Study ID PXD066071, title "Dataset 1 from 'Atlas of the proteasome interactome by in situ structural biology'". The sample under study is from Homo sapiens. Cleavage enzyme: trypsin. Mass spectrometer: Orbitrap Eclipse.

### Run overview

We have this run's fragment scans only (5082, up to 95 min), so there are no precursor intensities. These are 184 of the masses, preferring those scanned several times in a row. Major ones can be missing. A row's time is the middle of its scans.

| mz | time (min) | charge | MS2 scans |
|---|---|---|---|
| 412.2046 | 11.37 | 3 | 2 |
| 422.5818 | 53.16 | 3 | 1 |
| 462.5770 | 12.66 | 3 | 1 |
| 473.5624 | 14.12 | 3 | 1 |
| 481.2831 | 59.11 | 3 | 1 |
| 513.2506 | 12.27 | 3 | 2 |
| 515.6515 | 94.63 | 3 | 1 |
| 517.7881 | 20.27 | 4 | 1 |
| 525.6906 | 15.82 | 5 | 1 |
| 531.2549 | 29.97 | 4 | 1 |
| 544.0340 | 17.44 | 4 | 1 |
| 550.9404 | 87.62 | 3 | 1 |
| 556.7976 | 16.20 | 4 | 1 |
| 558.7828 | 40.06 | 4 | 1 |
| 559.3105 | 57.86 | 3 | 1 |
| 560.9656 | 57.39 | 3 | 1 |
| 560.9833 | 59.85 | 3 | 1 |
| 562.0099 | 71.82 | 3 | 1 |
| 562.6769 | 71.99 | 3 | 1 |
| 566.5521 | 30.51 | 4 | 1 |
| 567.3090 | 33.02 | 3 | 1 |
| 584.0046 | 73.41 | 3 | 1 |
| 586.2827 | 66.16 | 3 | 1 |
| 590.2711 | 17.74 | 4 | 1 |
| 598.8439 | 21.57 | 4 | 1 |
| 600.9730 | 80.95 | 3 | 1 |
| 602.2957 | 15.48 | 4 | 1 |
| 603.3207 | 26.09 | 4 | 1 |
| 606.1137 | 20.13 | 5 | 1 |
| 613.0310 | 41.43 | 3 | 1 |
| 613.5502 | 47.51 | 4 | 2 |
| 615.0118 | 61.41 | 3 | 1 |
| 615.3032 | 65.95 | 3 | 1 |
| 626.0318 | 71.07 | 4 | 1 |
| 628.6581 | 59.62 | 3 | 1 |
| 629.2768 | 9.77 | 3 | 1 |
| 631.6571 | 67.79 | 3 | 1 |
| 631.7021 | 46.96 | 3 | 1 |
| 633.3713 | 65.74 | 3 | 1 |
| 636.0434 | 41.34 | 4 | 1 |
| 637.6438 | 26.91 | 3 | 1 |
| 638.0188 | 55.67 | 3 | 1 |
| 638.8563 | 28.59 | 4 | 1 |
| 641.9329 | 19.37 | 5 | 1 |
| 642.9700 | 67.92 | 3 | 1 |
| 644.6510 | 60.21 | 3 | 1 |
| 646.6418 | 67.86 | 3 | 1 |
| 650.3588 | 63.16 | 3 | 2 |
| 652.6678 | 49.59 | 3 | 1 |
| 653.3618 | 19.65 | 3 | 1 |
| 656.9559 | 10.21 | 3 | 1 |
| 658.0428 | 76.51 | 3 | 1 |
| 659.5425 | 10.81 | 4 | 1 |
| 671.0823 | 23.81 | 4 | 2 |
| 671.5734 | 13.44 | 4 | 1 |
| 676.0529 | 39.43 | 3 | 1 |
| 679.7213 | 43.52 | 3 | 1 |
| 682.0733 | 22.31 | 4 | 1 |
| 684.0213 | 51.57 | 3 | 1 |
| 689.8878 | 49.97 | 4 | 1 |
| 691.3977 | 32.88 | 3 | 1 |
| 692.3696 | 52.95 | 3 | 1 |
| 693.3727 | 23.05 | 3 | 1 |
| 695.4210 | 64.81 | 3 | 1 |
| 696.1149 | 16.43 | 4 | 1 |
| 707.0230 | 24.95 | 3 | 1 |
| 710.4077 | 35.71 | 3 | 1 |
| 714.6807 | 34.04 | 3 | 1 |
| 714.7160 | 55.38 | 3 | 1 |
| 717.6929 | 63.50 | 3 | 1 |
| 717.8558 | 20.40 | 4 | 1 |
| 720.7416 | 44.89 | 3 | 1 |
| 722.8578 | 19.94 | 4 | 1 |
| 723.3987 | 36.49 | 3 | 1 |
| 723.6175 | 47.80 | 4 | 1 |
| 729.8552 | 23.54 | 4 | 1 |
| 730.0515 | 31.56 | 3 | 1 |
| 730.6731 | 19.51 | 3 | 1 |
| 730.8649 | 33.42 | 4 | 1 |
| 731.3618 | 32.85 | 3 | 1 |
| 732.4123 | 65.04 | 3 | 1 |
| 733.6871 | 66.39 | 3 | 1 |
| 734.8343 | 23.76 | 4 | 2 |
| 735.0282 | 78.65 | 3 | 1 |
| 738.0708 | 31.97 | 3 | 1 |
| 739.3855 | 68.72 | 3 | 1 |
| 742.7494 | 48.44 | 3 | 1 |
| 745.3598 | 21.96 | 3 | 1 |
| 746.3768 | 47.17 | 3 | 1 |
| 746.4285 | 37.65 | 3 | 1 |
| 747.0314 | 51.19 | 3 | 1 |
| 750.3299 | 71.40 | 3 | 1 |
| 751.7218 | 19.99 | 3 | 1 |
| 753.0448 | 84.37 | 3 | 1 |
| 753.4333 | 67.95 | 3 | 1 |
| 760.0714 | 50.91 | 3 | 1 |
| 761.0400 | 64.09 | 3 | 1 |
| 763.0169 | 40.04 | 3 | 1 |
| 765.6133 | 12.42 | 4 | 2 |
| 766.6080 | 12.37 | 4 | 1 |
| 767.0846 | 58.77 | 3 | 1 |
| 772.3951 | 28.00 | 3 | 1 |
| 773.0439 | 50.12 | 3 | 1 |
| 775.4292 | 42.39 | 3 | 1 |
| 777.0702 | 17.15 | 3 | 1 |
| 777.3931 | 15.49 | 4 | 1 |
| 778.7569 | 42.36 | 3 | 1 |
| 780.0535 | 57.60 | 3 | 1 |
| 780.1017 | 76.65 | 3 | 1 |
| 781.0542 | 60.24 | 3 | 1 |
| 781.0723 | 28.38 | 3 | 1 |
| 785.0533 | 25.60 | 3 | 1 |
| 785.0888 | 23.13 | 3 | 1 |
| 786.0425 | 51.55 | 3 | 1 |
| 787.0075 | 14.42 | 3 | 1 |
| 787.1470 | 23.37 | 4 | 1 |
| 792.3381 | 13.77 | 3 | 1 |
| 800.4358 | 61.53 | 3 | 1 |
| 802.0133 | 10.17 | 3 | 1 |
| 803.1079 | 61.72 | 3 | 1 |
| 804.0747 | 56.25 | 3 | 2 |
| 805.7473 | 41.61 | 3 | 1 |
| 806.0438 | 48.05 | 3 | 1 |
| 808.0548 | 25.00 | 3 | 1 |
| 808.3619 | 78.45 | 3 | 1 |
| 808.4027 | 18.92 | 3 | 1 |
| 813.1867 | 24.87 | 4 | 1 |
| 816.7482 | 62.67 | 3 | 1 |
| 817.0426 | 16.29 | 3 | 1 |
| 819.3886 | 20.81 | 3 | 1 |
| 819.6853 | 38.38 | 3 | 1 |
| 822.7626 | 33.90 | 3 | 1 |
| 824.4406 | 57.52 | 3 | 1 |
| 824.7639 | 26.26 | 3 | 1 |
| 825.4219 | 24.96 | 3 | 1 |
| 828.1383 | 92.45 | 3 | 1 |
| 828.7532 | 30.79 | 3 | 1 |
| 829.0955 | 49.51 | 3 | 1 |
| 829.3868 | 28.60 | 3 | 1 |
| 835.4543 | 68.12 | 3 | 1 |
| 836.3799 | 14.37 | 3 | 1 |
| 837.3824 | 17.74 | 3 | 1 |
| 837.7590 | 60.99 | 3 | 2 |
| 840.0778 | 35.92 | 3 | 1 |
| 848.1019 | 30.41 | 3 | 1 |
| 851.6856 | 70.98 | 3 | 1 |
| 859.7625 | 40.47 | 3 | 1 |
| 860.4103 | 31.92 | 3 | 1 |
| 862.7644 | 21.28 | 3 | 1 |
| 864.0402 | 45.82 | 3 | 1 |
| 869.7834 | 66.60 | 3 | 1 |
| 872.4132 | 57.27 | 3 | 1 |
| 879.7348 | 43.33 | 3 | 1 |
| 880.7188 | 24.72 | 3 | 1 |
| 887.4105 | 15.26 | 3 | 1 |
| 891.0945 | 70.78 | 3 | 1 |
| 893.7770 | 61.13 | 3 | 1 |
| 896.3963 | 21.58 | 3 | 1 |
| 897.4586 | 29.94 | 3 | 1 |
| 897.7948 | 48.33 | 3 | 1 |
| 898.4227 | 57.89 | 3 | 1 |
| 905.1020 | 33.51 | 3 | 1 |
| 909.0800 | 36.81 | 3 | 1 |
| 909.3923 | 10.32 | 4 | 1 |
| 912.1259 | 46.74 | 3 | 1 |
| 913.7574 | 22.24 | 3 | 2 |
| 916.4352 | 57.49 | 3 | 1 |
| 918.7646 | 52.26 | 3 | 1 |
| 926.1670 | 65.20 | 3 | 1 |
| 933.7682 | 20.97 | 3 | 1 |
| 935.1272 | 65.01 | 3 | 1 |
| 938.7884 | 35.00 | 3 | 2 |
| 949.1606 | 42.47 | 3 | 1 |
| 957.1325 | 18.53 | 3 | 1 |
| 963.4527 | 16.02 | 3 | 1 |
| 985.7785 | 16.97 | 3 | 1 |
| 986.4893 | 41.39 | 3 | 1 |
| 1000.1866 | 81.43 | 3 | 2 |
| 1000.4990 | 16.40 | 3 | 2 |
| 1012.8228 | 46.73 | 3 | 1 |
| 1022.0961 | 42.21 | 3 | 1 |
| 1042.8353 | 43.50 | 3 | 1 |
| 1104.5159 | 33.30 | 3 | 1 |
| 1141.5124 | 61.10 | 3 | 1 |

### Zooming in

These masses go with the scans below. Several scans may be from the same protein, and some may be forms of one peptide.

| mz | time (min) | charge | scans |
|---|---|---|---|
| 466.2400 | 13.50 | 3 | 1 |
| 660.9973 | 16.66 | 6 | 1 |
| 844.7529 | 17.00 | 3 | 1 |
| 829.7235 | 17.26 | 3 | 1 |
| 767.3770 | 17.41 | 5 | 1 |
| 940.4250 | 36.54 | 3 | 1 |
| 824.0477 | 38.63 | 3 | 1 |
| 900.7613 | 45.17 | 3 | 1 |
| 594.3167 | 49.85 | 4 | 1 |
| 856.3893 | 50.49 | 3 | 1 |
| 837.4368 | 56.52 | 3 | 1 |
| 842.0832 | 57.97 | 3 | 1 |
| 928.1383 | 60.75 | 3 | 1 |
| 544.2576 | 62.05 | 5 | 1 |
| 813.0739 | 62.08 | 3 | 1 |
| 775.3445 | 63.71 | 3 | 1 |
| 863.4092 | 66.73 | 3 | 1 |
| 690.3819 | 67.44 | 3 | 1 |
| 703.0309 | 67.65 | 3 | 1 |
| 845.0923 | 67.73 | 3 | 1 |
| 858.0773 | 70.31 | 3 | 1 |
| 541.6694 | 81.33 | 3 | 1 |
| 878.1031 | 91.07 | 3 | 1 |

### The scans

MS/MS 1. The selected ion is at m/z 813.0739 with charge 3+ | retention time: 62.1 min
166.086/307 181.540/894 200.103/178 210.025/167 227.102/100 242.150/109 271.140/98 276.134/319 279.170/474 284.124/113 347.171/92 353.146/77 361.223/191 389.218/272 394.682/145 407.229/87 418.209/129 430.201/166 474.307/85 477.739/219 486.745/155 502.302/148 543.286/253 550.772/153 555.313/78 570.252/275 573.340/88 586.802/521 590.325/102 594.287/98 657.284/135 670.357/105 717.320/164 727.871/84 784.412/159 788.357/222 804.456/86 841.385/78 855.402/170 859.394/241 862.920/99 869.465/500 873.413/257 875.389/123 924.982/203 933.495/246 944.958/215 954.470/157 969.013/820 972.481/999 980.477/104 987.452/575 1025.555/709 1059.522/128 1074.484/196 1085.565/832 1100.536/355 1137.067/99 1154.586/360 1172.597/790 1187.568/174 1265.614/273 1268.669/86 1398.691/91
Peptide: LPSGLGC[Carbamidomethyl]STVLSPEGSAQFAAQIF
ID confidence: 0.90
From: Bifunctional phosphoribosylaminoimidazole carboxylase/phosphoribosylaminoimidazole succinocarboxamide synthetase (PAICS, P22234)
Matched peaks: {"166.086": "y1", "271.140": "internal AAQ", "279.170": "y2", "284.124": "internal PEG", "347.171": "internal AQF", "389.218": "y3-H2O", "407.229": "y3", "418.209": "internal AQFA", "570.252": "internal PEGSAQ", "855.402": "b9-H2O", "873.413": "b9", "954.470": "b10-H2O", "972.481": "b10", "1085.565": "b11", "1154.586": "b12-H2O", "1172.597": "b12", "1265.614": "y12", "1398.691": "b14"}

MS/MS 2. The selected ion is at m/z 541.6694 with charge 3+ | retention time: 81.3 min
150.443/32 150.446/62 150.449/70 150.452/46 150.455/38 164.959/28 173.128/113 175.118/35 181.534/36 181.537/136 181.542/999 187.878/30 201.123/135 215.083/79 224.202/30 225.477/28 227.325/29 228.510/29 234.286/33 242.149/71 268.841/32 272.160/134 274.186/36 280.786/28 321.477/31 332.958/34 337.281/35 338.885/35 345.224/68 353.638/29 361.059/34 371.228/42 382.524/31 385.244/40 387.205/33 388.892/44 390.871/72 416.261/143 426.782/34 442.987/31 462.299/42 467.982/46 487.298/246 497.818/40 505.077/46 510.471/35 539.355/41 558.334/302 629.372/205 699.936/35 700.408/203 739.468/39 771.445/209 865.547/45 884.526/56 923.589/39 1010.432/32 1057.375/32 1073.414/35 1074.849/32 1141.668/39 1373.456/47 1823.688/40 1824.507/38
Peptide: SLALLGALLAAAAAAAVR
ID confidence: 0.99
From: Selenoprotein N (SELENON, Q9NZV5)
Matched peaks: {"173.128": "a2", "175.118": "y1", "201.123": "b2", "242.149": "internal LGA", "272.160": "b3", "274.186": "y2", "345.224": "y3", "385.244": "b4", "416.261": "y4", "487.298": "y5", "558.334": "y6", "629.372": "y7", "700.408": "y8", "739.468": "b8", "771.445": "y9", "884.526": "y10", "923.589": "b10"}

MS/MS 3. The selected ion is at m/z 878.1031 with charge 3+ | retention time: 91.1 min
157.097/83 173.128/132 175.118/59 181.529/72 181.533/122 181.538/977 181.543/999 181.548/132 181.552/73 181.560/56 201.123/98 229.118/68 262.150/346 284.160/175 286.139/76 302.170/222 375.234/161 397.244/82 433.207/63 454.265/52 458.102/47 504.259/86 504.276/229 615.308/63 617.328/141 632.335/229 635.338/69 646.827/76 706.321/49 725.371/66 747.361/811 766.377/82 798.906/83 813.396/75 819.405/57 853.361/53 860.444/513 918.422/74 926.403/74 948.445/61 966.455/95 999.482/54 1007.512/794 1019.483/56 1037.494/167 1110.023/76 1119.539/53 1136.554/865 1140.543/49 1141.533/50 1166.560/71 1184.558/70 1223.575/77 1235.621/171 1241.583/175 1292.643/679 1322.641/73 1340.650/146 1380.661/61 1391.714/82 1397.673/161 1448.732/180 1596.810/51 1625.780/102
Peptide: SLTLGYMAEAFGVGVEFIDQELSR
ID confidence: 0.99
From: 26S proteasome non-ATPase regulatory subunit 6 (PSMD6, Q15008)
Matched peaks: {"157.097": "internal GV", "173.128": "a2", "175.118": "y1", "201.123": "b2", "229.118": "internal VE", "262.150": "y2", "284.160": "b3-H2O", "286.139": "internal GVE", "302.170": "b3", "375.234": "y3", "397.244": "b4-H2O", "433.207": "internal GVEF", "454.265": "b5-H2O", "504.259": "y8²⁺", "504.276": "y4", "615.308": "y5-NH3", "617.328": "b6-H2O", "632.335": "y5", "635.338": "b6", "646.827": "y11²⁺", "747.361": "y6", "766.377": "b7", "819.405": "b8-H2O", "860.444": "y7", "948.445": "b9-H2O", "966.455": "b9", "999.482": "y18²⁺", "1007.512": "y8", "1019.483": "b10-H2O", "1037.494": "b10", "1136.554": "y9", "1166.560": "b11-H2O", "1184.558": "b11", "1223.575": "b12-H2O", "1235.621": "y10", "1241.583": "b12", "1292.643": "y11", "1322.641": "b13-H2O", "1340.650": "b13", "1391.714": "y12", "1397.673": "b14", "1448.732": "y13", "1625.780": "b16"}

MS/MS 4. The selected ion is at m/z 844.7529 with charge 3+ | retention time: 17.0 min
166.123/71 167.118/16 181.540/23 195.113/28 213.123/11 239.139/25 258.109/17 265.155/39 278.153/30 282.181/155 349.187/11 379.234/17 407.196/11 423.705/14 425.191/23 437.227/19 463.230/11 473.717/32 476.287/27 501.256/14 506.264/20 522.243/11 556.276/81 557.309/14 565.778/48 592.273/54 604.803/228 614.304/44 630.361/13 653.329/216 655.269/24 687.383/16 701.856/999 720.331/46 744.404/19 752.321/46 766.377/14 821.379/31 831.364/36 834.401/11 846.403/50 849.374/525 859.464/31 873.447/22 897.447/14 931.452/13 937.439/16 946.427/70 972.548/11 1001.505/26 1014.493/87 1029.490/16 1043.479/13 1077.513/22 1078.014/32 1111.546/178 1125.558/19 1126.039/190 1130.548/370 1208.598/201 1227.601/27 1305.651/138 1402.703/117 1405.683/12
Peptide: not identified

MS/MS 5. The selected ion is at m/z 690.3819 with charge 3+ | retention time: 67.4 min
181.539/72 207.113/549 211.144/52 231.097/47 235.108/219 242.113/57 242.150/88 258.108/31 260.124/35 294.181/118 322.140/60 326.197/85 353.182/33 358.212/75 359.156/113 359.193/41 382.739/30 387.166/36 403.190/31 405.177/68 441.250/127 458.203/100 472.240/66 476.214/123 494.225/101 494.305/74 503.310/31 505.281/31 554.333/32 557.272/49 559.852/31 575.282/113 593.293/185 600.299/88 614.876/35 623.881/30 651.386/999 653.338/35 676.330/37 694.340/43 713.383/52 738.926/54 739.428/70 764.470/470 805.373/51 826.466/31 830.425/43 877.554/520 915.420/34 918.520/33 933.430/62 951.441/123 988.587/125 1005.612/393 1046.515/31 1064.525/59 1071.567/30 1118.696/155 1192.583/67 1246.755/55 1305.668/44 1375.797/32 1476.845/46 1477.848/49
Peptide: SFSTAVTEQLQLLPLFFK
ID confidence: 0.99
From: Proteasome activator complex subunit 4 (PSME4, Q14997)
Matched peaks: {"207.113": "a2", "211.144": "internal LP", "231.097": "internal TE", "235.108": "b2", "242.113": "internal STA-H2O", "242.150": "internal QL", "258.108": "internal EQ", "260.124": "internal STA", "294.181": "y2", "322.140": "b3", "326.197": "y5²⁺", "358.212": "internal PLF", "359.156": "internal TEQ", "359.193": "internal STAV", "382.739": "y6²⁺", "405.177": "b4-H2O", "441.250": "y3", "472.240": "internal TEQL", "476.214": "b5-H2O", "494.225": "b5", "503.310": "y8²⁺", "505.281": "internal PLFF", "554.333": "y4", "559.852": "y9²⁺", "575.282": "b6-H2O", "593.293": "b6", "623.881": "y10²⁺", "651.386": "y5", "676.330": "b7-H2O", "694.340": "b7", "738.926": "y12²⁺", "739.428": "y12²⁺ M+1", "764.470": "y6", "805.373": "b8-H2O", "877.554": "y7", "933.430": "b9-H2O", "951.441": "b9", "988.587": "y8-NH3", "1005.612": "y8", "1046.515": "b10-H2O", "1064.525": "b10", "1118.696": "y9", "1192.583": "b11", "1246.755": "y10", "1305.668": "b12", "1375.797": "y11", "1476.845": "y12", "1477.848": "y12 M+1"}

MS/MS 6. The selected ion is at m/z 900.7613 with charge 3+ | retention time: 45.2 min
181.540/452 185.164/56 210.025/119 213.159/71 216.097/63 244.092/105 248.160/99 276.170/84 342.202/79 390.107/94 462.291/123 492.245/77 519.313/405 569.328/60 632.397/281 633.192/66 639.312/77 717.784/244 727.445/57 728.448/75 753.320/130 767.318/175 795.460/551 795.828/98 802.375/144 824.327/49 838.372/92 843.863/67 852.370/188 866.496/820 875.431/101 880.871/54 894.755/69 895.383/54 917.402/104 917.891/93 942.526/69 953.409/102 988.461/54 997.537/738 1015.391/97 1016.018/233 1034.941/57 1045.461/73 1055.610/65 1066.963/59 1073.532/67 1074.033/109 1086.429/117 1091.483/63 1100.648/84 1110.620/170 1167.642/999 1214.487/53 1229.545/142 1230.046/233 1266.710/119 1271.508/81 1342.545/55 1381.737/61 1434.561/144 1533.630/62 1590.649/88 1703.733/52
Peptide: FKTDFYDQC[Carbamidomethyl]NDVGLMAYLGTITK
ID confidence: 0.99
From: COP9 signalosome complex subunit 6 (COPS6, Q7L5N1)
Matched peaks: {"216.097": "internal DQ-CO", "244.092": "internal DQ", "248.160": "y2", "276.170": "b2", "390.107": "internal C[Carbamidomethyl]ND", "462.291": "y4", "492.245": "b4", "519.313": "y5", "632.397": "y6", "639.312": "b5", "717.784": "b11²⁺", "767.318": "b12²⁺", "795.460": "y7", "795.828": "b13²⁺", "802.375": "b6", "843.863": "b14-NH3²⁺", "852.370": "b14²⁺", "866.496": "y8", "894.755": "prec-H2O³⁺", "917.402": "b7", "917.891": "b15²⁺", "953.409": "b16²⁺", "997.537": "y9", "1034.941": "b17²⁺", "1045.461": "b8", "1091.483": "b18²⁺", "1110.620": "y10", "1167.642": "y11", "1266.710": "y12", "1381.737": "y13", "1434.561": "b11", "1533.630": "b12", "1590.649": "b13", "1703.733": "b14"}

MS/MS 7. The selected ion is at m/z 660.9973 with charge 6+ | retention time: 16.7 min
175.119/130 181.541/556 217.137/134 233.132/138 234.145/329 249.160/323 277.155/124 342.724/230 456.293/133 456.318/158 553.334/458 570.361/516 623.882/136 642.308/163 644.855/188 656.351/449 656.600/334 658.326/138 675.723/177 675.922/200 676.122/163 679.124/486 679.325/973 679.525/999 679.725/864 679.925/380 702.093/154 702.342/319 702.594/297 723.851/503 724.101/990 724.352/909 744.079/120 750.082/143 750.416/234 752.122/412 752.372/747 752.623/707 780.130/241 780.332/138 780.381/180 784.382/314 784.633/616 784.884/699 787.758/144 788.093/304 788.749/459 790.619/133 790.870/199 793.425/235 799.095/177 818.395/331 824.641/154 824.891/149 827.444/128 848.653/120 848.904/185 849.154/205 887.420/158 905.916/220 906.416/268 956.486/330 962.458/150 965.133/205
Peptide: KLTINPC[Carbamidomethyl]EISGC[Carbamidomethyl]PKPTQIIAGDRPDNHWLHYDSK
ID confidence: 0.60
From: Proteasome activator complex subunit 4 (PSME4, Q14997), if the peptide is right
Matched peaks: {"234.145": "y2", "456.318": "b4", "553.334": "b5-NH3", "570.361": "b5", "827.444": "b7", "905.916": "y15²⁺", "906.416": "y15²⁺ M+1", "956.486": "b8", "962.458": "y16²⁺"}

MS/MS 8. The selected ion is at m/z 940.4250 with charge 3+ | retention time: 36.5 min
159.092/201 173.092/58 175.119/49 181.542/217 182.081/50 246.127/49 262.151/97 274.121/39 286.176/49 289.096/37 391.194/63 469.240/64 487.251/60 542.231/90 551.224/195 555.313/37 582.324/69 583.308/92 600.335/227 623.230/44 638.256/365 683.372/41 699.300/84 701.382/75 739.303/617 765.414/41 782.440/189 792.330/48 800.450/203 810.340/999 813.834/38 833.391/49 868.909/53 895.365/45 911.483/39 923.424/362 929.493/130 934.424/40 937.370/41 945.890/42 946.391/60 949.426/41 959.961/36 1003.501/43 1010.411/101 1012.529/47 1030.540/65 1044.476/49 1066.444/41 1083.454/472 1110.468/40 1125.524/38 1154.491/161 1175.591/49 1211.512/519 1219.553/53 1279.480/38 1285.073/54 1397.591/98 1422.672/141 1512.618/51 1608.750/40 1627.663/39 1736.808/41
Peptide: TALSNITVETYNDWGAC[Carbamidomethyl]IATSC[Carbamidomethyl]ESR
ID confidence: 0.99
From: Proteasome activator complex subunit 4 (PSME4, Q14997)
Matched peaks: {"159.092": "imm W", "173.092": "b2", "175.119": "y1", "246.127": "internal C[Carbamidomethyl]I-CO", "262.151": "y2", "274.121": "internal C[Carbamidomethyl]I", "286.176": "b3", "289.096": "internal GAC[Carbamidomethyl]", "391.194": "y3", "469.240": "b5-H2O", "487.251": "b5", "542.231": "y9²⁺", "551.224": "y4", "582.324": "b6-H2O", "583.308": "b6-NH3", "600.335": "b6", "638.256": "y5", "683.372": "b7-H2O", "699.300": "y12²⁺", "701.382": "b7", "739.303": "y6", "782.440": "b8-H2O", "792.330": "y7-H2O", "800.450": "b8", "810.340": "y7", "813.834": "y14²⁺", "895.365": "y15²⁺", "911.483": "b9-H2O", "923.424": "y8", "929.493": "b9", "934.424": "prec-H2O³⁺", "937.370": "y16-NH3²⁺", "945.890": "y16²⁺", "946.391": "y16²⁺ M+1", "1010.411": "y17²⁺", "1012.529": "b10-H2O", "1030.540": "b10", "1083.454": "y9", "1110.468": "y19²⁺", "1154.491": "y10", "1175.591": "b11-H2O", "1211.512": "y11", "1397.591": "y12", "1422.672": "b13", "1512.618": "y13", "1608.750": "b14", "1736.808": "b16"}

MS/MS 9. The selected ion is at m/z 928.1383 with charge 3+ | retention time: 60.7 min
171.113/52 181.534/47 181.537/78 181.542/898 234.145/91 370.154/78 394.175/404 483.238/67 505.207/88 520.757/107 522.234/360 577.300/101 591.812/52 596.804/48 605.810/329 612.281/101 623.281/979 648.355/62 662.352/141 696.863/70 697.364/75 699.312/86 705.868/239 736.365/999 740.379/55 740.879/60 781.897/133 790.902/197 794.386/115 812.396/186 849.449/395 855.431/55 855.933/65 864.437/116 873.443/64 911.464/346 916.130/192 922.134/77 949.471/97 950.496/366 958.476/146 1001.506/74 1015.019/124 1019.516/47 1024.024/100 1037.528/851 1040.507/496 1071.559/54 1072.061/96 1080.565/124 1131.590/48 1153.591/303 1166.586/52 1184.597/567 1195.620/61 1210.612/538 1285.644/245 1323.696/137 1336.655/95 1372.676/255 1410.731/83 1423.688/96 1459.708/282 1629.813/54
Peptide: MTHLESLVELGLSSTFSTILTQC[Carbamidomethyl]SK
ID confidence: 0.99
From: Proteasome activator complex subunit 4 (PSME4, Q14997)
Matched peaks: {"171.113": "internal LG", "234.145": "y2", "370.154": "b3", "394.175": "y3", "483.238": "b4", "505.207": "y4-NH3", "520.757": "b9²⁺", "522.234": "y4", "577.300": "b10²⁺", "596.804": "b11-H2O²⁺", "605.810": "b11²⁺", "612.281": "b5", "623.281": "y5", "662.352": "b12²⁺", "696.863": "b13-H2O²⁺", "697.364": "b13-H2O²⁺ M+1", "699.312": "b6", "705.868": "b13²⁺", "736.365": "y6", "740.379": "b14-H2O²⁺", "740.879": "b14-H2O²⁺ M+1", "790.902": "b15-H2O²⁺", "794.386": "b7-H2O", "812.396": "b7", "849.449": "y7", "864.437": "b16-H2O²⁺", "873.443": "b16²⁺", "911.464": "b8", "922.134": "prec-H2O³⁺", "950.496": "y8", "958.476": "b18-H2O²⁺", "1015.019": "b19-H2O²⁺", "1019.516": "y9-H2O", "1024.024": "b19²⁺", "1037.528": "y9", "1040.507": "b9", "1071.559": "b20-H2O²⁺", "1072.061": "b20-H2O²⁺ M+1", "1080.565": "b20²⁺", "1153.591": "b10", "1166.586": "y10-H2O", "1184.597": "y10", "1210.612": "b11", "1285.644": "y11", "1323.696": "b12", "1372.676": "y12", "1410.731": "b13", "1459.708": "y13", "1629.813": "y15"}

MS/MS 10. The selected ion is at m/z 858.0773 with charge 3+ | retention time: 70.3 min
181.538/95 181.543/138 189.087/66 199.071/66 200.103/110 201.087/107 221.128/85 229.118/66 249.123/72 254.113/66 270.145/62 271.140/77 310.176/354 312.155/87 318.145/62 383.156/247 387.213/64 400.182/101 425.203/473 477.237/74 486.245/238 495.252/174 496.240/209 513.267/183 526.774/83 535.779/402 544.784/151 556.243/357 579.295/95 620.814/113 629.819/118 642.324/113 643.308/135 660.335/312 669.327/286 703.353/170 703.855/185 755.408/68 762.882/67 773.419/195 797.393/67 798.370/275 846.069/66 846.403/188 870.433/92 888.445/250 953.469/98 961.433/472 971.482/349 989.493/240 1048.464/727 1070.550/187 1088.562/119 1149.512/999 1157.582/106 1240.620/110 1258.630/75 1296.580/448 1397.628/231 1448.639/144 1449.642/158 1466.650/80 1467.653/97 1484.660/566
Peptide: QAAELFLDTVSTFTSYELMDYK
ID confidence: 0.99
From: 26S proteasome non-ATPase regulatory subunit 6 (PSMD6, Q15008)
Matched peaks: {"189.087": "internal ST", "200.103": "b2", "201.087": "internal AE", "221.128": "internal TF-CO", "229.118": "internal LD", "249.123": "internal TF", "254.113": "b3-NH3", "271.140": "b3", "310.176": "y2", "383.156": "b4-NH3", "400.182": "b4", "425.203": "y3", "477.237": "internal FLDT", "495.252": "b5-H2O", "496.240": "b5-NH3", "513.267": "b5", "556.243": "y4", "642.324": "b6-H2O", "643.308": "b6-NH3", "660.335": "b6", "669.327": "y5", "755.408": "b7-H2O", "773.419": "b7", "798.370": "y6", "870.433": "b8-H2O", "888.445": "b8", "961.433": "y7", "971.482": "b9-H2O", "989.493": "b9", "1048.464": "y8", "1070.550": "b10-H2O", "1088.562": "b10", "1149.512": "y9", "1157.582": "b11-H2O", "1258.630": "b12-H2O", "1296.580": "y10", "1397.628": "y11", "1466.650": "y12-H2O", "1467.653": "y12-H2O M+1", "1484.660": "y12"}

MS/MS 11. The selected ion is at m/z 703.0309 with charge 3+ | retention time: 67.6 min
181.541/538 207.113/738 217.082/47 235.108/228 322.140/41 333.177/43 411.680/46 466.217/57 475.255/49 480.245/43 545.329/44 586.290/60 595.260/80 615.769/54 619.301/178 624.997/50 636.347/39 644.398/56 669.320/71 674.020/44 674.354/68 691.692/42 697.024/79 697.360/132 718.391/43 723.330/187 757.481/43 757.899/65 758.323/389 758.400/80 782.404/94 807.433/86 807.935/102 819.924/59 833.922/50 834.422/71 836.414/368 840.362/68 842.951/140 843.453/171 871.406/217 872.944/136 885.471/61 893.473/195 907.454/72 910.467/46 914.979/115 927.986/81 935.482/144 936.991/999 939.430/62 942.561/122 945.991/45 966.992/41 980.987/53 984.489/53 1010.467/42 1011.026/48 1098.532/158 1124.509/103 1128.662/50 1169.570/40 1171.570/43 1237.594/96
Peptide: not identified

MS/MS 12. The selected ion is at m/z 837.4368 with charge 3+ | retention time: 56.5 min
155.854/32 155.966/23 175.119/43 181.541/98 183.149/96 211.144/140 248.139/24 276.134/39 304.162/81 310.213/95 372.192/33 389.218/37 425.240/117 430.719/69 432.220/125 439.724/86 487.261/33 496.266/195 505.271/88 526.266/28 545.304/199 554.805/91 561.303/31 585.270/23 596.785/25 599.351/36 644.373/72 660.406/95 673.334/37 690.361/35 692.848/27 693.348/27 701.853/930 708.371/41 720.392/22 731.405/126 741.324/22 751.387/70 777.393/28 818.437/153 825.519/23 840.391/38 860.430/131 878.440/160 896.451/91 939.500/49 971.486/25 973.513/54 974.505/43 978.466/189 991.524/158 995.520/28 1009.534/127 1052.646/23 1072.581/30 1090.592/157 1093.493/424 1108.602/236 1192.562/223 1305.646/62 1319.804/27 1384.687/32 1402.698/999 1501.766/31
Peptide: QFIATFSTLVPLVDC[Carbamidomethyl]SSVLQER
ID confidence: 0.99
From: Proteasome activator complex subunit 4 (PSME4, Q14997)
Matched peaks: {"175.119": "y1", "183.149": "internal PL-CO", "211.144": "internal PL", "248.139": "a2", "276.134": "b2", "304.162": "y2", "310.213": "internal LVP", "372.192": "b3-NH3", "389.218": "b3", "425.240": "internal PLVD", "432.220": "y3", "545.304": "y4", "561.303": "b5", "585.270": "internal PLVDC[Carbamidomethyl]", "596.785": "y10²⁺", "644.373": "y5", "690.361": "b6-H2O", "692.848": "y12-H2O²⁺", "693.348": "y12-H2O²⁺ M+1", "701.853": "y12²⁺", "708.371": "b6", "731.405": "y6", "751.387": "y13²⁺", "777.393": "b7-H2O", "818.437": "y7", "878.440": "b8-H2O", "896.451": "b8", "978.466": "y8", "991.524": "b9-H2O", "1009.534": "b9", "1090.592": "b10-H2O", "1093.493": "y9", "1108.602": "b10", "1192.562": "y10", "1305.646": "y11", "1384.687": "y12-H2O", "1402.698": "y12", "1501.766": "y13"}

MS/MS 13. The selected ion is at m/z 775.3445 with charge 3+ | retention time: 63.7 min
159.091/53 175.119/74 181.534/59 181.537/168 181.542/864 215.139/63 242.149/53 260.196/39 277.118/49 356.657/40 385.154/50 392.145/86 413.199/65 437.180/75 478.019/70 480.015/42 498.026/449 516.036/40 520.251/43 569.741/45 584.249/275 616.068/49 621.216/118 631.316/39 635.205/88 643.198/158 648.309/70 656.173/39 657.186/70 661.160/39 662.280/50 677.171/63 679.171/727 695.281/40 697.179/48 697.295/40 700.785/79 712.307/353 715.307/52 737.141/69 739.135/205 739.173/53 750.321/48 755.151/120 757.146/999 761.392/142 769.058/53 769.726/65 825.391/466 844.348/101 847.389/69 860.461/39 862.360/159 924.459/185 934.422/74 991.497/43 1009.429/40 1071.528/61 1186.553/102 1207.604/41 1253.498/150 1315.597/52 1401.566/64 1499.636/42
Peptide: ELC[Carbamidomethyl]SATAEFEDFVLQFM[Oxidation]DR
ID confidence: 0.99
From: Proteasome activator complex subunit 4 (PSME4, Q14997)
Matched peaks: {"175.119": "y1", "215.139": "a2", "356.657": "y5²⁺", "385.154": "b3-H2O", "392.145": "internal FED", "413.199": "y6²⁺", "437.180": "y3", "520.251": "y4-CH4SO", "584.249": "y4", "648.309": "y5-CH4SO", "662.280": "b6", "695.281": "y5-NH3", "712.307": "y5", "715.307": "b7-H2O", "761.392": "y6-CH4SO", "825.391": "y6", "844.348": "b8-H2O", "860.461": "y7-CH4SO", "862.360": "b8", "924.459": "y7", "1009.429": "b9", "1071.528": "y8", "1186.553": "y9", "1253.498": "b11", "1315.597": "y10", "1499.636": "b13"}

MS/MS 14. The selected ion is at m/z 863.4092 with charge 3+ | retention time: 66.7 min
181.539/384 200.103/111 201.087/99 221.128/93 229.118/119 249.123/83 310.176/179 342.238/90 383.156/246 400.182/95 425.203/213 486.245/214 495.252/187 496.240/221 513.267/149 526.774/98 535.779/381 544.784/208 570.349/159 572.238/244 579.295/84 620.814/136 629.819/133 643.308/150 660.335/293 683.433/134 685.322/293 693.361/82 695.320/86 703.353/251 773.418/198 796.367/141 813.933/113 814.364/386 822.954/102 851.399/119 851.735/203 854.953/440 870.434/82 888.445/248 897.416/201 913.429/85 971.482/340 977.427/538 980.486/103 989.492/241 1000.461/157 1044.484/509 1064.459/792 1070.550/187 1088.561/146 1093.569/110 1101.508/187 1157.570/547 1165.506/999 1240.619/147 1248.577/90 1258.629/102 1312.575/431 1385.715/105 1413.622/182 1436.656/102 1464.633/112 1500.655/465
Against scan 10, the neutral mass is about 16.00 Da heavier. The peaks in common include that scan's b5, b6, b7, b8, b9, b10, y2 and y3. Moved by the same mass: scan 10's y4 to 572.238, y5 to 685.322, y6 to 814.364, y7 to 977.427, y8 to 1064.459.
Peptide: QAAELFLDTVSTFTSYELM[Oxidation]DYK
ID confidence: 0.99
From: 26S proteasome non-ATPase regulatory subunit 6 (PSMD6, Q15008)
Matched peaks: {"200.103": "b2", "201.087": "internal AE", "221.128": "internal TF-CO", "229.118": "internal LD", "249.123": "internal TF", "310.176": "y2", "383.156": "b4-NH3", "400.182": "b4", "425.203": "y3", "495.252": "b5-H2O", "496.240": "b5-NH3", "513.267": "b5", "572.238": "y4", "643.308": "b6-NH3", "660.335": "b6", "685.322": "y5", "773.418": "b7", "814.364": "y6", "870.434": "b8-H2O", "888.445": "b8", "913.429": "y7-CH4SO", "971.482": "b9-H2O", "977.427": "y7", "989.492": "b9", "1000.461": "y8-CH4SO", "1064.459": "y8", "1070.550": "b10-H2O", "1088.561": "b10", "1101.508": "y9-CH4SO", "1165.506": "y9", "1248.577": "y10-CH4SO", "1258.629": "b12-H2O", "1312.575": "y10", "1413.622": "y11", "1436.656": "y12-CH4SO", "1500.655": "y12"}

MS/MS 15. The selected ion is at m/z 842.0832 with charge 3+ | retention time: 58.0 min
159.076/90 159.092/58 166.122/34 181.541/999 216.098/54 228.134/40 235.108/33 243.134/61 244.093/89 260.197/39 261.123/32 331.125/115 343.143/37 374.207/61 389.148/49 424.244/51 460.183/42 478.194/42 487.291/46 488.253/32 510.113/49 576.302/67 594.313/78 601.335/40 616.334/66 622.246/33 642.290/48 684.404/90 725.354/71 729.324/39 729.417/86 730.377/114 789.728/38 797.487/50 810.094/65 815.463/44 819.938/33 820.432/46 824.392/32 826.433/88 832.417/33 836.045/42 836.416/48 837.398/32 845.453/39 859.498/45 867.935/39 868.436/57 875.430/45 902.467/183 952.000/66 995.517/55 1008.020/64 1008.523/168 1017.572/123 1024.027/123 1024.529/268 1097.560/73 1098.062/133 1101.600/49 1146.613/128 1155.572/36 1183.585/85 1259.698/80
Peptide: SAGDFGSVGATEWLEGYLSSLHLK
ID confidence: 0.99
From: Transferrin receptor protein 1 (TFRC, P02786)
Matched peaks: {"159.076": "b2", "159.092": "imm W", "216.098": "b3", "228.134": "internal VGA", "244.093": "internal AGD", "260.197": "y2", "331.125": "b4", "460.183": "b5-H2O", "478.194": "b5", "622.246": "b7", "684.404": "y6", "797.487": "y7", "902.467": "y16²⁺", "952.000": "y17²⁺", "995.517": "y18²⁺", "1017.572": "y9", "1024.027": "y19²⁺", "1024.529": "y19²⁺ M+1", "1097.560": "y20²⁺", "1098.062": "y20²⁺ M+1", "1146.613": "y10", "1183.585": "y22²⁺", "1259.698": "y11"}

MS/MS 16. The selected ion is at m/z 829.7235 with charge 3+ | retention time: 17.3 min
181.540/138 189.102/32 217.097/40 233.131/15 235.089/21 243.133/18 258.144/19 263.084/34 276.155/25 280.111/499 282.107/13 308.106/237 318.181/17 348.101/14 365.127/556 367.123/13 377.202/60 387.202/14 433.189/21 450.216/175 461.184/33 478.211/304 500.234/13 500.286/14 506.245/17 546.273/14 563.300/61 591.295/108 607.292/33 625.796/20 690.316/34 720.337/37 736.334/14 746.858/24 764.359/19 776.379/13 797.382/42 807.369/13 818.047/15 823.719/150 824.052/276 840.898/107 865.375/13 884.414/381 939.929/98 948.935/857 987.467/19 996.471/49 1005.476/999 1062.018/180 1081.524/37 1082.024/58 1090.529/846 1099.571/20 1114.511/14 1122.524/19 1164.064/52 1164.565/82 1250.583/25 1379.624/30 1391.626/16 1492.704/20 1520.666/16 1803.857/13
Peptide: C[Carbamidomethyl]FGLIESSTLEQTREETETEK
ID confidence: 0.99
From: Proteasome activator complex subunit 4 (PSME4, Q14997)
Matched peaks: {"189.102": "y3²⁺", "243.133": "internal IE", "258.144": "y2-H2O", "276.155": "y2", "280.111": "a2", "308.106": "b2", "318.181": "internal FGL", "365.127": "b3", "377.202": "y3", "433.189": "y7²⁺", "450.216": "a4", "461.184": "internal ETET", "478.211": "b4", "506.245": "y4", "563.300": "a5", "591.295": "b5", "607.292": "y5", "625.796": "y10²⁺", "690.316": "y11²⁺", "720.337": "b6", "736.334": "y6", "746.858": "y12²⁺", "776.379": "y20³⁺", "797.382": "y13²⁺", "807.369": "b7", "823.719": "prec-H2O³⁺", "824.052": "prec-NH3³⁺", "840.898": "y14²⁺", "865.375": "y7", "884.414": "y15²⁺", "939.929": "y16-H2O²⁺", "948.935": "y16²⁺", "996.471": "y17-H2O²⁺", "1005.476": "y17²⁺", "1062.018": "y18²⁺", "1081.524": "y19-H2O²⁺", "1082.024": "y19-NH3²⁺", "1090.529": "y19²⁺", "1122.524": "y9", "1164.064": "y20²⁺", "1164.565": "y20²⁺ M+1", "1250.583": "y10", "1379.624": "y11", "1492.704": "y12"}

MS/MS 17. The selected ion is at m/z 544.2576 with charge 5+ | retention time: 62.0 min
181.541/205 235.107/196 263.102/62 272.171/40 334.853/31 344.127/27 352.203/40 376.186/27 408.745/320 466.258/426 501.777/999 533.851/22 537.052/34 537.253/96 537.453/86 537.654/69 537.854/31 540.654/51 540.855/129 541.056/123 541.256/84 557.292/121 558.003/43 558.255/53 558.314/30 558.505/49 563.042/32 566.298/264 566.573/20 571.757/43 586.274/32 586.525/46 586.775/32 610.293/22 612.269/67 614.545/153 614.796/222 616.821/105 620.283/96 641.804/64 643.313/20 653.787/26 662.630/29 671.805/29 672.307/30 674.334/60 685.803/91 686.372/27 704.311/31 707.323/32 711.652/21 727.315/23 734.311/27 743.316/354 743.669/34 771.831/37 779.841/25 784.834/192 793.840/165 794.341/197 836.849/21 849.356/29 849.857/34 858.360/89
Peptide: unassigned

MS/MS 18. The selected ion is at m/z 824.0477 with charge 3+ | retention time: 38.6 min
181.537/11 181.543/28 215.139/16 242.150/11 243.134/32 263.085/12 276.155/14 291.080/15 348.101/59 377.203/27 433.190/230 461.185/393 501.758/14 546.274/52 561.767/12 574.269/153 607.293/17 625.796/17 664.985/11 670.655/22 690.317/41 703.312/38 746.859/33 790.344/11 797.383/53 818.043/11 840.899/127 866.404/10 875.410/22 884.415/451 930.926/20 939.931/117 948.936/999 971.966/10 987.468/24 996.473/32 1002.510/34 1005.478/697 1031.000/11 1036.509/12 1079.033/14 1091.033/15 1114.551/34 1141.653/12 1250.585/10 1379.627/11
Relative to scan 16, this peptide measures about 17.03 Da lighter. Recurring here: that scan's y11, y11²⁺, y12²⁺, y13²⁺, y14²⁺, y15²⁺, y16²⁺ and y17²⁺. Moved by the same mass: scan 16's b2 to 291.080, b3 to 348.101, b4 to 461.185, b5 to 574.269, b6 to 703.312.
Peptide: C[Pyro-carbamidomethyl]FGLIESSTLEQTREETETEK
ID confidence: 0.75
From: Proteasome activator complex subunit 4 (PSME4, Q14997), if the peptide is right
Matched peaks: {"215.139": "internal TL", "243.134": "internal IE", "263.085": "a2", "276.155": "y2", "291.080": "b2", "348.101": "b3", "377.203": "y3", "433.190": "y7²⁺", "461.185": "b4", "546.274": "a5", "561.767": "y9²⁺", "574.269": "b5", "607.293": "y5", "625.796": "y10²⁺", "690.317": "y11²⁺", "703.312": "b6", "746.859": "y12²⁺", "790.344": "b7", "797.383": "y13²⁺", "818.043": "prec-H2O³⁺", "840.899": "y14²⁺", "875.410": "y15-H2O²⁺", "884.415": "y15²⁺", "939.931": "y16-H2O²⁺", "948.936": "y16²⁺", "996.473": "y17-H2O²⁺", "1005.478": "y17²⁺", "1250.585": "y10", "1379.627": "y11"}

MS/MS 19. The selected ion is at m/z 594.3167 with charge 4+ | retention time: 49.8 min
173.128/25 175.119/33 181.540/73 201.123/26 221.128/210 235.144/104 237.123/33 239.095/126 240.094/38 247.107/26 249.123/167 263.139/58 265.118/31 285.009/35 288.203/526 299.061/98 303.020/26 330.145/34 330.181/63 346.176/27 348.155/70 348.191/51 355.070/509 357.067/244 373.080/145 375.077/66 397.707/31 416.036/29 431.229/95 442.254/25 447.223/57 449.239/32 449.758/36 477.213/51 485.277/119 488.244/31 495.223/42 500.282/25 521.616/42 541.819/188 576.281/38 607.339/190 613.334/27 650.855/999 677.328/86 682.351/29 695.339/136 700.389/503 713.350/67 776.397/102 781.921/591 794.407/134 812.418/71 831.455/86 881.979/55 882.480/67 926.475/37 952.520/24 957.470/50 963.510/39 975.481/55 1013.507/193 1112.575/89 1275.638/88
Peptide: TFVTYTVYVSMIALERPDLR
ID confidence: 0.99
From: 26S proteasome non-ATPase regulatory subunit 6 (PSMD6, Q15008)
Matched peaks: {"173.128": "internal VT-CO", "175.119": "y1", "201.123": "internal VT", "221.128": "a2", "235.144": "internal VY-CO", "237.123": "internal TY-CO", "247.107": "internal TY-H2O", "249.123": "b2", "263.139": "internal VY", "265.118": "internal TY", "288.203": "y2", "330.181": "b3-H2O", "348.191": "b3", "431.229": "b4-H2O", "449.239": "b4", "449.758": "y7²⁺", "485.277": "y8²⁺", "500.282": "y4", "521.616": "y13³⁺", "541.819": "y9²⁺", "607.339": "y10²⁺", "650.855": "y11²⁺", "695.339": "b6-H2O", "700.389": "y12²⁺", "713.350": "b6", "781.921": "y13²⁺", "794.407": "b7-H2O", "812.418": "b7", "831.455": "y14²⁺", "881.979": "y15²⁺", "882.480": "y15²⁺ M+1", "952.520": "y8-NH3", "957.470": "b8-H2O", "963.510": "y16²⁺", "975.481": "b8"}

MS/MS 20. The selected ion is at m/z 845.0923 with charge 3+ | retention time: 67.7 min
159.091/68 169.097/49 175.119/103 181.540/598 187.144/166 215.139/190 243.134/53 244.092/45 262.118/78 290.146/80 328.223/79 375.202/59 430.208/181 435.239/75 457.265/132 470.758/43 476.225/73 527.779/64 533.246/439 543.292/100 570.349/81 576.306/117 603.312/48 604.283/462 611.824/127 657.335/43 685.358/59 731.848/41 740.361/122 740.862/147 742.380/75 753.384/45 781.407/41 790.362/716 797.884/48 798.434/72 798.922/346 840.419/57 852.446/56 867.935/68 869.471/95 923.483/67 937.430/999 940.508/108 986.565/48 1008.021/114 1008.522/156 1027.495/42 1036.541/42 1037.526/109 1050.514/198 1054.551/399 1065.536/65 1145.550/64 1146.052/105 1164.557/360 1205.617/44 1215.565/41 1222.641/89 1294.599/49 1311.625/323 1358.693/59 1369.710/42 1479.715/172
Peptide: [Gln->pyro-Glu]-QDFLPWKSLASIVQFYYMWK
ID confidence: 0.60
From: Metastasis-associated protein MTA2 (MTA2, O94776), if the peptide is right
Matched peaks: {"159.091": "imm W", "375.202": "internal VQF", "533.246": "y7²⁺", "576.306": "b10-H2O²⁺", "685.358": "b12²⁺", "790.362": "y5", "798.922": "b14²⁺", "937.430": "y6", "1164.557": "y8", "1369.710": "b12"}

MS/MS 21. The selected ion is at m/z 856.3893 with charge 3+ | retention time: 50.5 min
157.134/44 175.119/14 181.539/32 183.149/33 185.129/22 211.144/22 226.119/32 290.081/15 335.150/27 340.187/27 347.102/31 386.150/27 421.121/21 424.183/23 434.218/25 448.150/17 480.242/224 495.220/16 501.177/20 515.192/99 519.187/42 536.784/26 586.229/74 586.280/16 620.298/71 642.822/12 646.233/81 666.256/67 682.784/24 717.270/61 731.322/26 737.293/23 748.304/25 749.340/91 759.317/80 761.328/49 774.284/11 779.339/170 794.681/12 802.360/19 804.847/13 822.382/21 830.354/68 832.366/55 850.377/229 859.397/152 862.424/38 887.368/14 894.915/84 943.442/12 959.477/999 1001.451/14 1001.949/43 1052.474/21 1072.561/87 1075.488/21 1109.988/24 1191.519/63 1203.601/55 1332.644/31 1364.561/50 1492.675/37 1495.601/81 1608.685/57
Peptide: C[Carbamidomethyl]GETAFIAPQC[Carbamidomethyl]EMIPIEWVC[Carbamidomethyl]R
ID confidence: 0.99
From: Bifunctional phosphoribosylaminoimidazole carboxylase/phosphoribosylaminoimidazole succinocarboxamide synthetase (PAICS, P22234)
Matched peaks: {"157.134": "internal IA-CO", "175.119": "y1", "183.149": "internal IP-CO", "185.129": "internal IA", "211.144": "internal IP", "226.119": "internal PQ", "290.081": "internal C[Carbamidomethyl]E", "335.150": "y2", "340.187": "internal PIE", "347.102": "b3", "386.150": "internal PQC[Carbamidomethyl]", "421.121": "internal C[Carbamidomethyl]EM", "434.218": "y3", "448.150": "b4", "480.242": "y7²⁺", "501.177": "b5-H2O", "515.192": "internal PQC[Carbamidomethyl]E", "519.187": "b5", "536.784": "y8²⁺", "620.298": "y4", "646.233": "internal PQC[Carbamidomethyl]EM", "666.256": "b6", "731.322": "y5-H2O", "749.340": "y5", "759.317": "internal PQC[Carbamidomethyl]EMI", "761.328": "b7-H2O", "779.339": "b7", "802.360": "y12-NH3²⁺", "822.382": "a8", "832.366": "b8-H2O", "850.377": "b8", "859.397": "y13²⁺", "862.424": "y6", "894.915": "y14²⁺", "959.477": "y7", "1072.561": "y8", "1075.488": "b10", "1203.601": "y9", "1332.644": "y10", "1364.561": "b12", "1492.675": "y11", "1495.601": "b13", "1608.685": "b14"}

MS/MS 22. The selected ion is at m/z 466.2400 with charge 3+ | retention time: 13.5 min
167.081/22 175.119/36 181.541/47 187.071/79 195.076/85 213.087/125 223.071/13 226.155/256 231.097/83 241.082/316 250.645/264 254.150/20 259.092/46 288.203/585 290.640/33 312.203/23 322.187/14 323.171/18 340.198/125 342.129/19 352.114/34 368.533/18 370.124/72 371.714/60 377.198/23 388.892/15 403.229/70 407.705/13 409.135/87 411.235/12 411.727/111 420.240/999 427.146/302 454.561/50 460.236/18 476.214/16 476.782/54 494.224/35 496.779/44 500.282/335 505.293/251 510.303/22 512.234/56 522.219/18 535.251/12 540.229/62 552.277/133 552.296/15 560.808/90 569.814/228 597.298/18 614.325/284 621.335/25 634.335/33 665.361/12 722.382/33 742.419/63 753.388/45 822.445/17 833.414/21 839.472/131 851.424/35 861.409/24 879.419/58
Peptide: EEEGLPKNPDLR
ID confidence: 0.99
From: 26S proteasome non-ATPase regulatory subunit 6 (PSMD6, Q15008)
Matched peaks: {"175.119": "y1", "187.071": "internal EG", "213.087": "internal PD", "226.155": "internal PK", "231.097": "a2", "241.082": "b2-H2O", "250.645": "y4²⁺", "259.092": "b2", "288.203": "y2", "340.198": "internal PKN", "370.124": "b3-H2O", "371.714": "y6²⁺", "403.229": "y3", "411.235": "y7-H2O²⁺", "411.727": "y7-NH3²⁺", "420.240": "y7²⁺", "427.146": "b4-H2O", "460.236": "prec-H2O³⁺", "476.782": "y8²⁺", "496.779": "y9-NH3²⁺", "500.282": "y4", "505.293": "y9²⁺", "540.229": "b5-H2O", "552.277": "internal PKNPD", "560.808": "y10-H2O²⁺", "569.814": "y10²⁺", "597.298": "y5-NH3", "614.325": "y5", "634.335": "y11²⁺", "665.361": "internal PKNPDL", "742.419": "y6", "822.445": "y7-NH3", "839.472": "y7", "879.419": "b8-H2O"}

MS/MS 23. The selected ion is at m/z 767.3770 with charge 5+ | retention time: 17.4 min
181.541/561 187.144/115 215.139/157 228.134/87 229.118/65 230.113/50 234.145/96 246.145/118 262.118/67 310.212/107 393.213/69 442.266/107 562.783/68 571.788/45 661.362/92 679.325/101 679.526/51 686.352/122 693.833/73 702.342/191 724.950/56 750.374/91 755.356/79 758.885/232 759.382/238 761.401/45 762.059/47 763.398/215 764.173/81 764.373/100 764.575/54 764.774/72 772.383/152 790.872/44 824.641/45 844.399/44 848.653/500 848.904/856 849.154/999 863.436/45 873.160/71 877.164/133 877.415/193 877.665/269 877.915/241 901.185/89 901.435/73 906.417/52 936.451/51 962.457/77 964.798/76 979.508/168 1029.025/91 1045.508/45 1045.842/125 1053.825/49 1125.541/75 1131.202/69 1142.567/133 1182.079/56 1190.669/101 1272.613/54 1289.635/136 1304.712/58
Peptide: LTINPC[Carbamidomethyl]EISGC[Carbamidomethyl]PKPTQIIAGDRPDNHWLHYDSK
ID confidence: 0.90
From: Proteasome activator complex subunit 4 (PSME4, Q14997)
Matched peaks: {"187.144": "a2", "215.139": "b2", "234.145": "y2", "310.212": "b3-H2O", "442.266": "b4", "863.436": "y22³⁺", "962.457": "y16²⁺", "964.798": "y25³⁺", "1045.508": "y27³⁺", "1045.842": "y27³⁺ M+1", "1131.202": "y29³⁺", "1182.079": "y20²⁺"}

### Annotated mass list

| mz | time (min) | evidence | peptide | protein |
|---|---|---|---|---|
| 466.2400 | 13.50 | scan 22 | EEEGLPKNPDLR | PSMD6 |
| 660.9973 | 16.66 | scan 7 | KLTINPC[Carbamidomethyl]EISGC[Carbamidomethyl]PKPTQIIAGDRPDNHWLHYDSK (uncertain) | PSME4, if the peptide is right |
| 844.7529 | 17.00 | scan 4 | unknown | - |
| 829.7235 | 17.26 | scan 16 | C[Carbamidomethyl]FGLIESSTLEQTREETETEK | PSME4 |
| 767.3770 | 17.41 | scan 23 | LTINPC[Carbamidomethyl]EISGC[Carbamidomethyl]PKPTQIIAGDRPDNHWLHYDSK | PSME4 |
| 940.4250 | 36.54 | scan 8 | TALSNITVETYNDWGAC[Carbamidomethyl]IATSC[Carbamidomethyl]ESR | PSME4 |
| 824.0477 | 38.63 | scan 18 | C[Pyro-carbamidomethyl]FGLIESSTLEQTREETETEK (uncertain) | PSME4, if the peptide is right |
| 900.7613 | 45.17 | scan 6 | FKTDFYDQC[Carbamidomethyl]NDVGLMAYLGTITK | COPS6 |
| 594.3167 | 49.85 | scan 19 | TFVTYTVYVSMIALERPDLR | PSMD6 |
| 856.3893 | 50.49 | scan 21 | C[Carbamidomethyl]GETAFIAPQC[Carbamidomethyl]EMIPIEWVC[Carbamidomethyl]R | PAICS |
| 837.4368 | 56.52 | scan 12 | QFIATFSTLVPLVDC[Carbamidomethyl]SSVLQER | PSME4 |
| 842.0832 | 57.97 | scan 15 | SAGDFGSVGATEWLEGYLSSLHLK | TFRC |
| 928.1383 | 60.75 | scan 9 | MTHLESLVELGLSSTFSTILTQC[Carbamidomethyl]SK | PSME4 |
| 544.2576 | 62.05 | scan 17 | unknown | - |
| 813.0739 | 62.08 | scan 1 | LPSGLGC[Carbamidomethyl]STVLSPEGSAQFAAQIF | PAICS |
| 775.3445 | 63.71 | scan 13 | ELC[Carbamidomethyl]SATAEFEDFVLQFM[Oxidation]DR | PSME4 |
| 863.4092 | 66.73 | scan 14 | QAAELFLDTVSTFTSYELM[Oxidation]DYK | PSMD6 |
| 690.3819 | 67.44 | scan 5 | SFSTAVTEQLQLLPLFFK | PSME4 |
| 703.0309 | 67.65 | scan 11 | unknown | - |
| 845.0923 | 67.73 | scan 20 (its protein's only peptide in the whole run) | [Gln->pyro-Glu]-QDFLPWKSLASIVQFYYMWK (uncertain) | MTA2, if the peptide is right (rests on one peptide) |
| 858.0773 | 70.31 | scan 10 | QAAELFLDTVSTFTSYELMDYK | PSMD6 |
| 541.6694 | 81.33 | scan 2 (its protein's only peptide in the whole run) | SLALLGALLAAAAAAAVR | SELENON (rests on one peptide) |
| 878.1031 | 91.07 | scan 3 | SLTLGYMAEAFGVGVEFIDQELSR | PSMD6 |

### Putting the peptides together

- Scans 1 and 21: 2 peptides of Bifunctional phosphoribosylaminoimidazole carboxylase/phosphoribosylaminoimidazole succinocarboxamide synthetase (PAICS, P22234). These scans cover residues 81-101 and 368-391 of its 425 residues.
- Scans 3, 10, 14, 19 and 22: 4 peptides of 26S proteasome non-ATPase regulatory subunit 6 (PSMD6, Q15008). These scans cover residues 7-18, 196-237 and 313-336 of its 389 residues.
- Scans 5, 8, 9, 12, 13, 16 and 23: 7 peptides of Proteasome activator complex subunit 4 (PSME4, Q14997). These scans cover residues 505-526, 535-599, 1222-1254, 1411-1435 and 1588-1605 of its 1843 residues. Scans 7 and 18 may belong here too.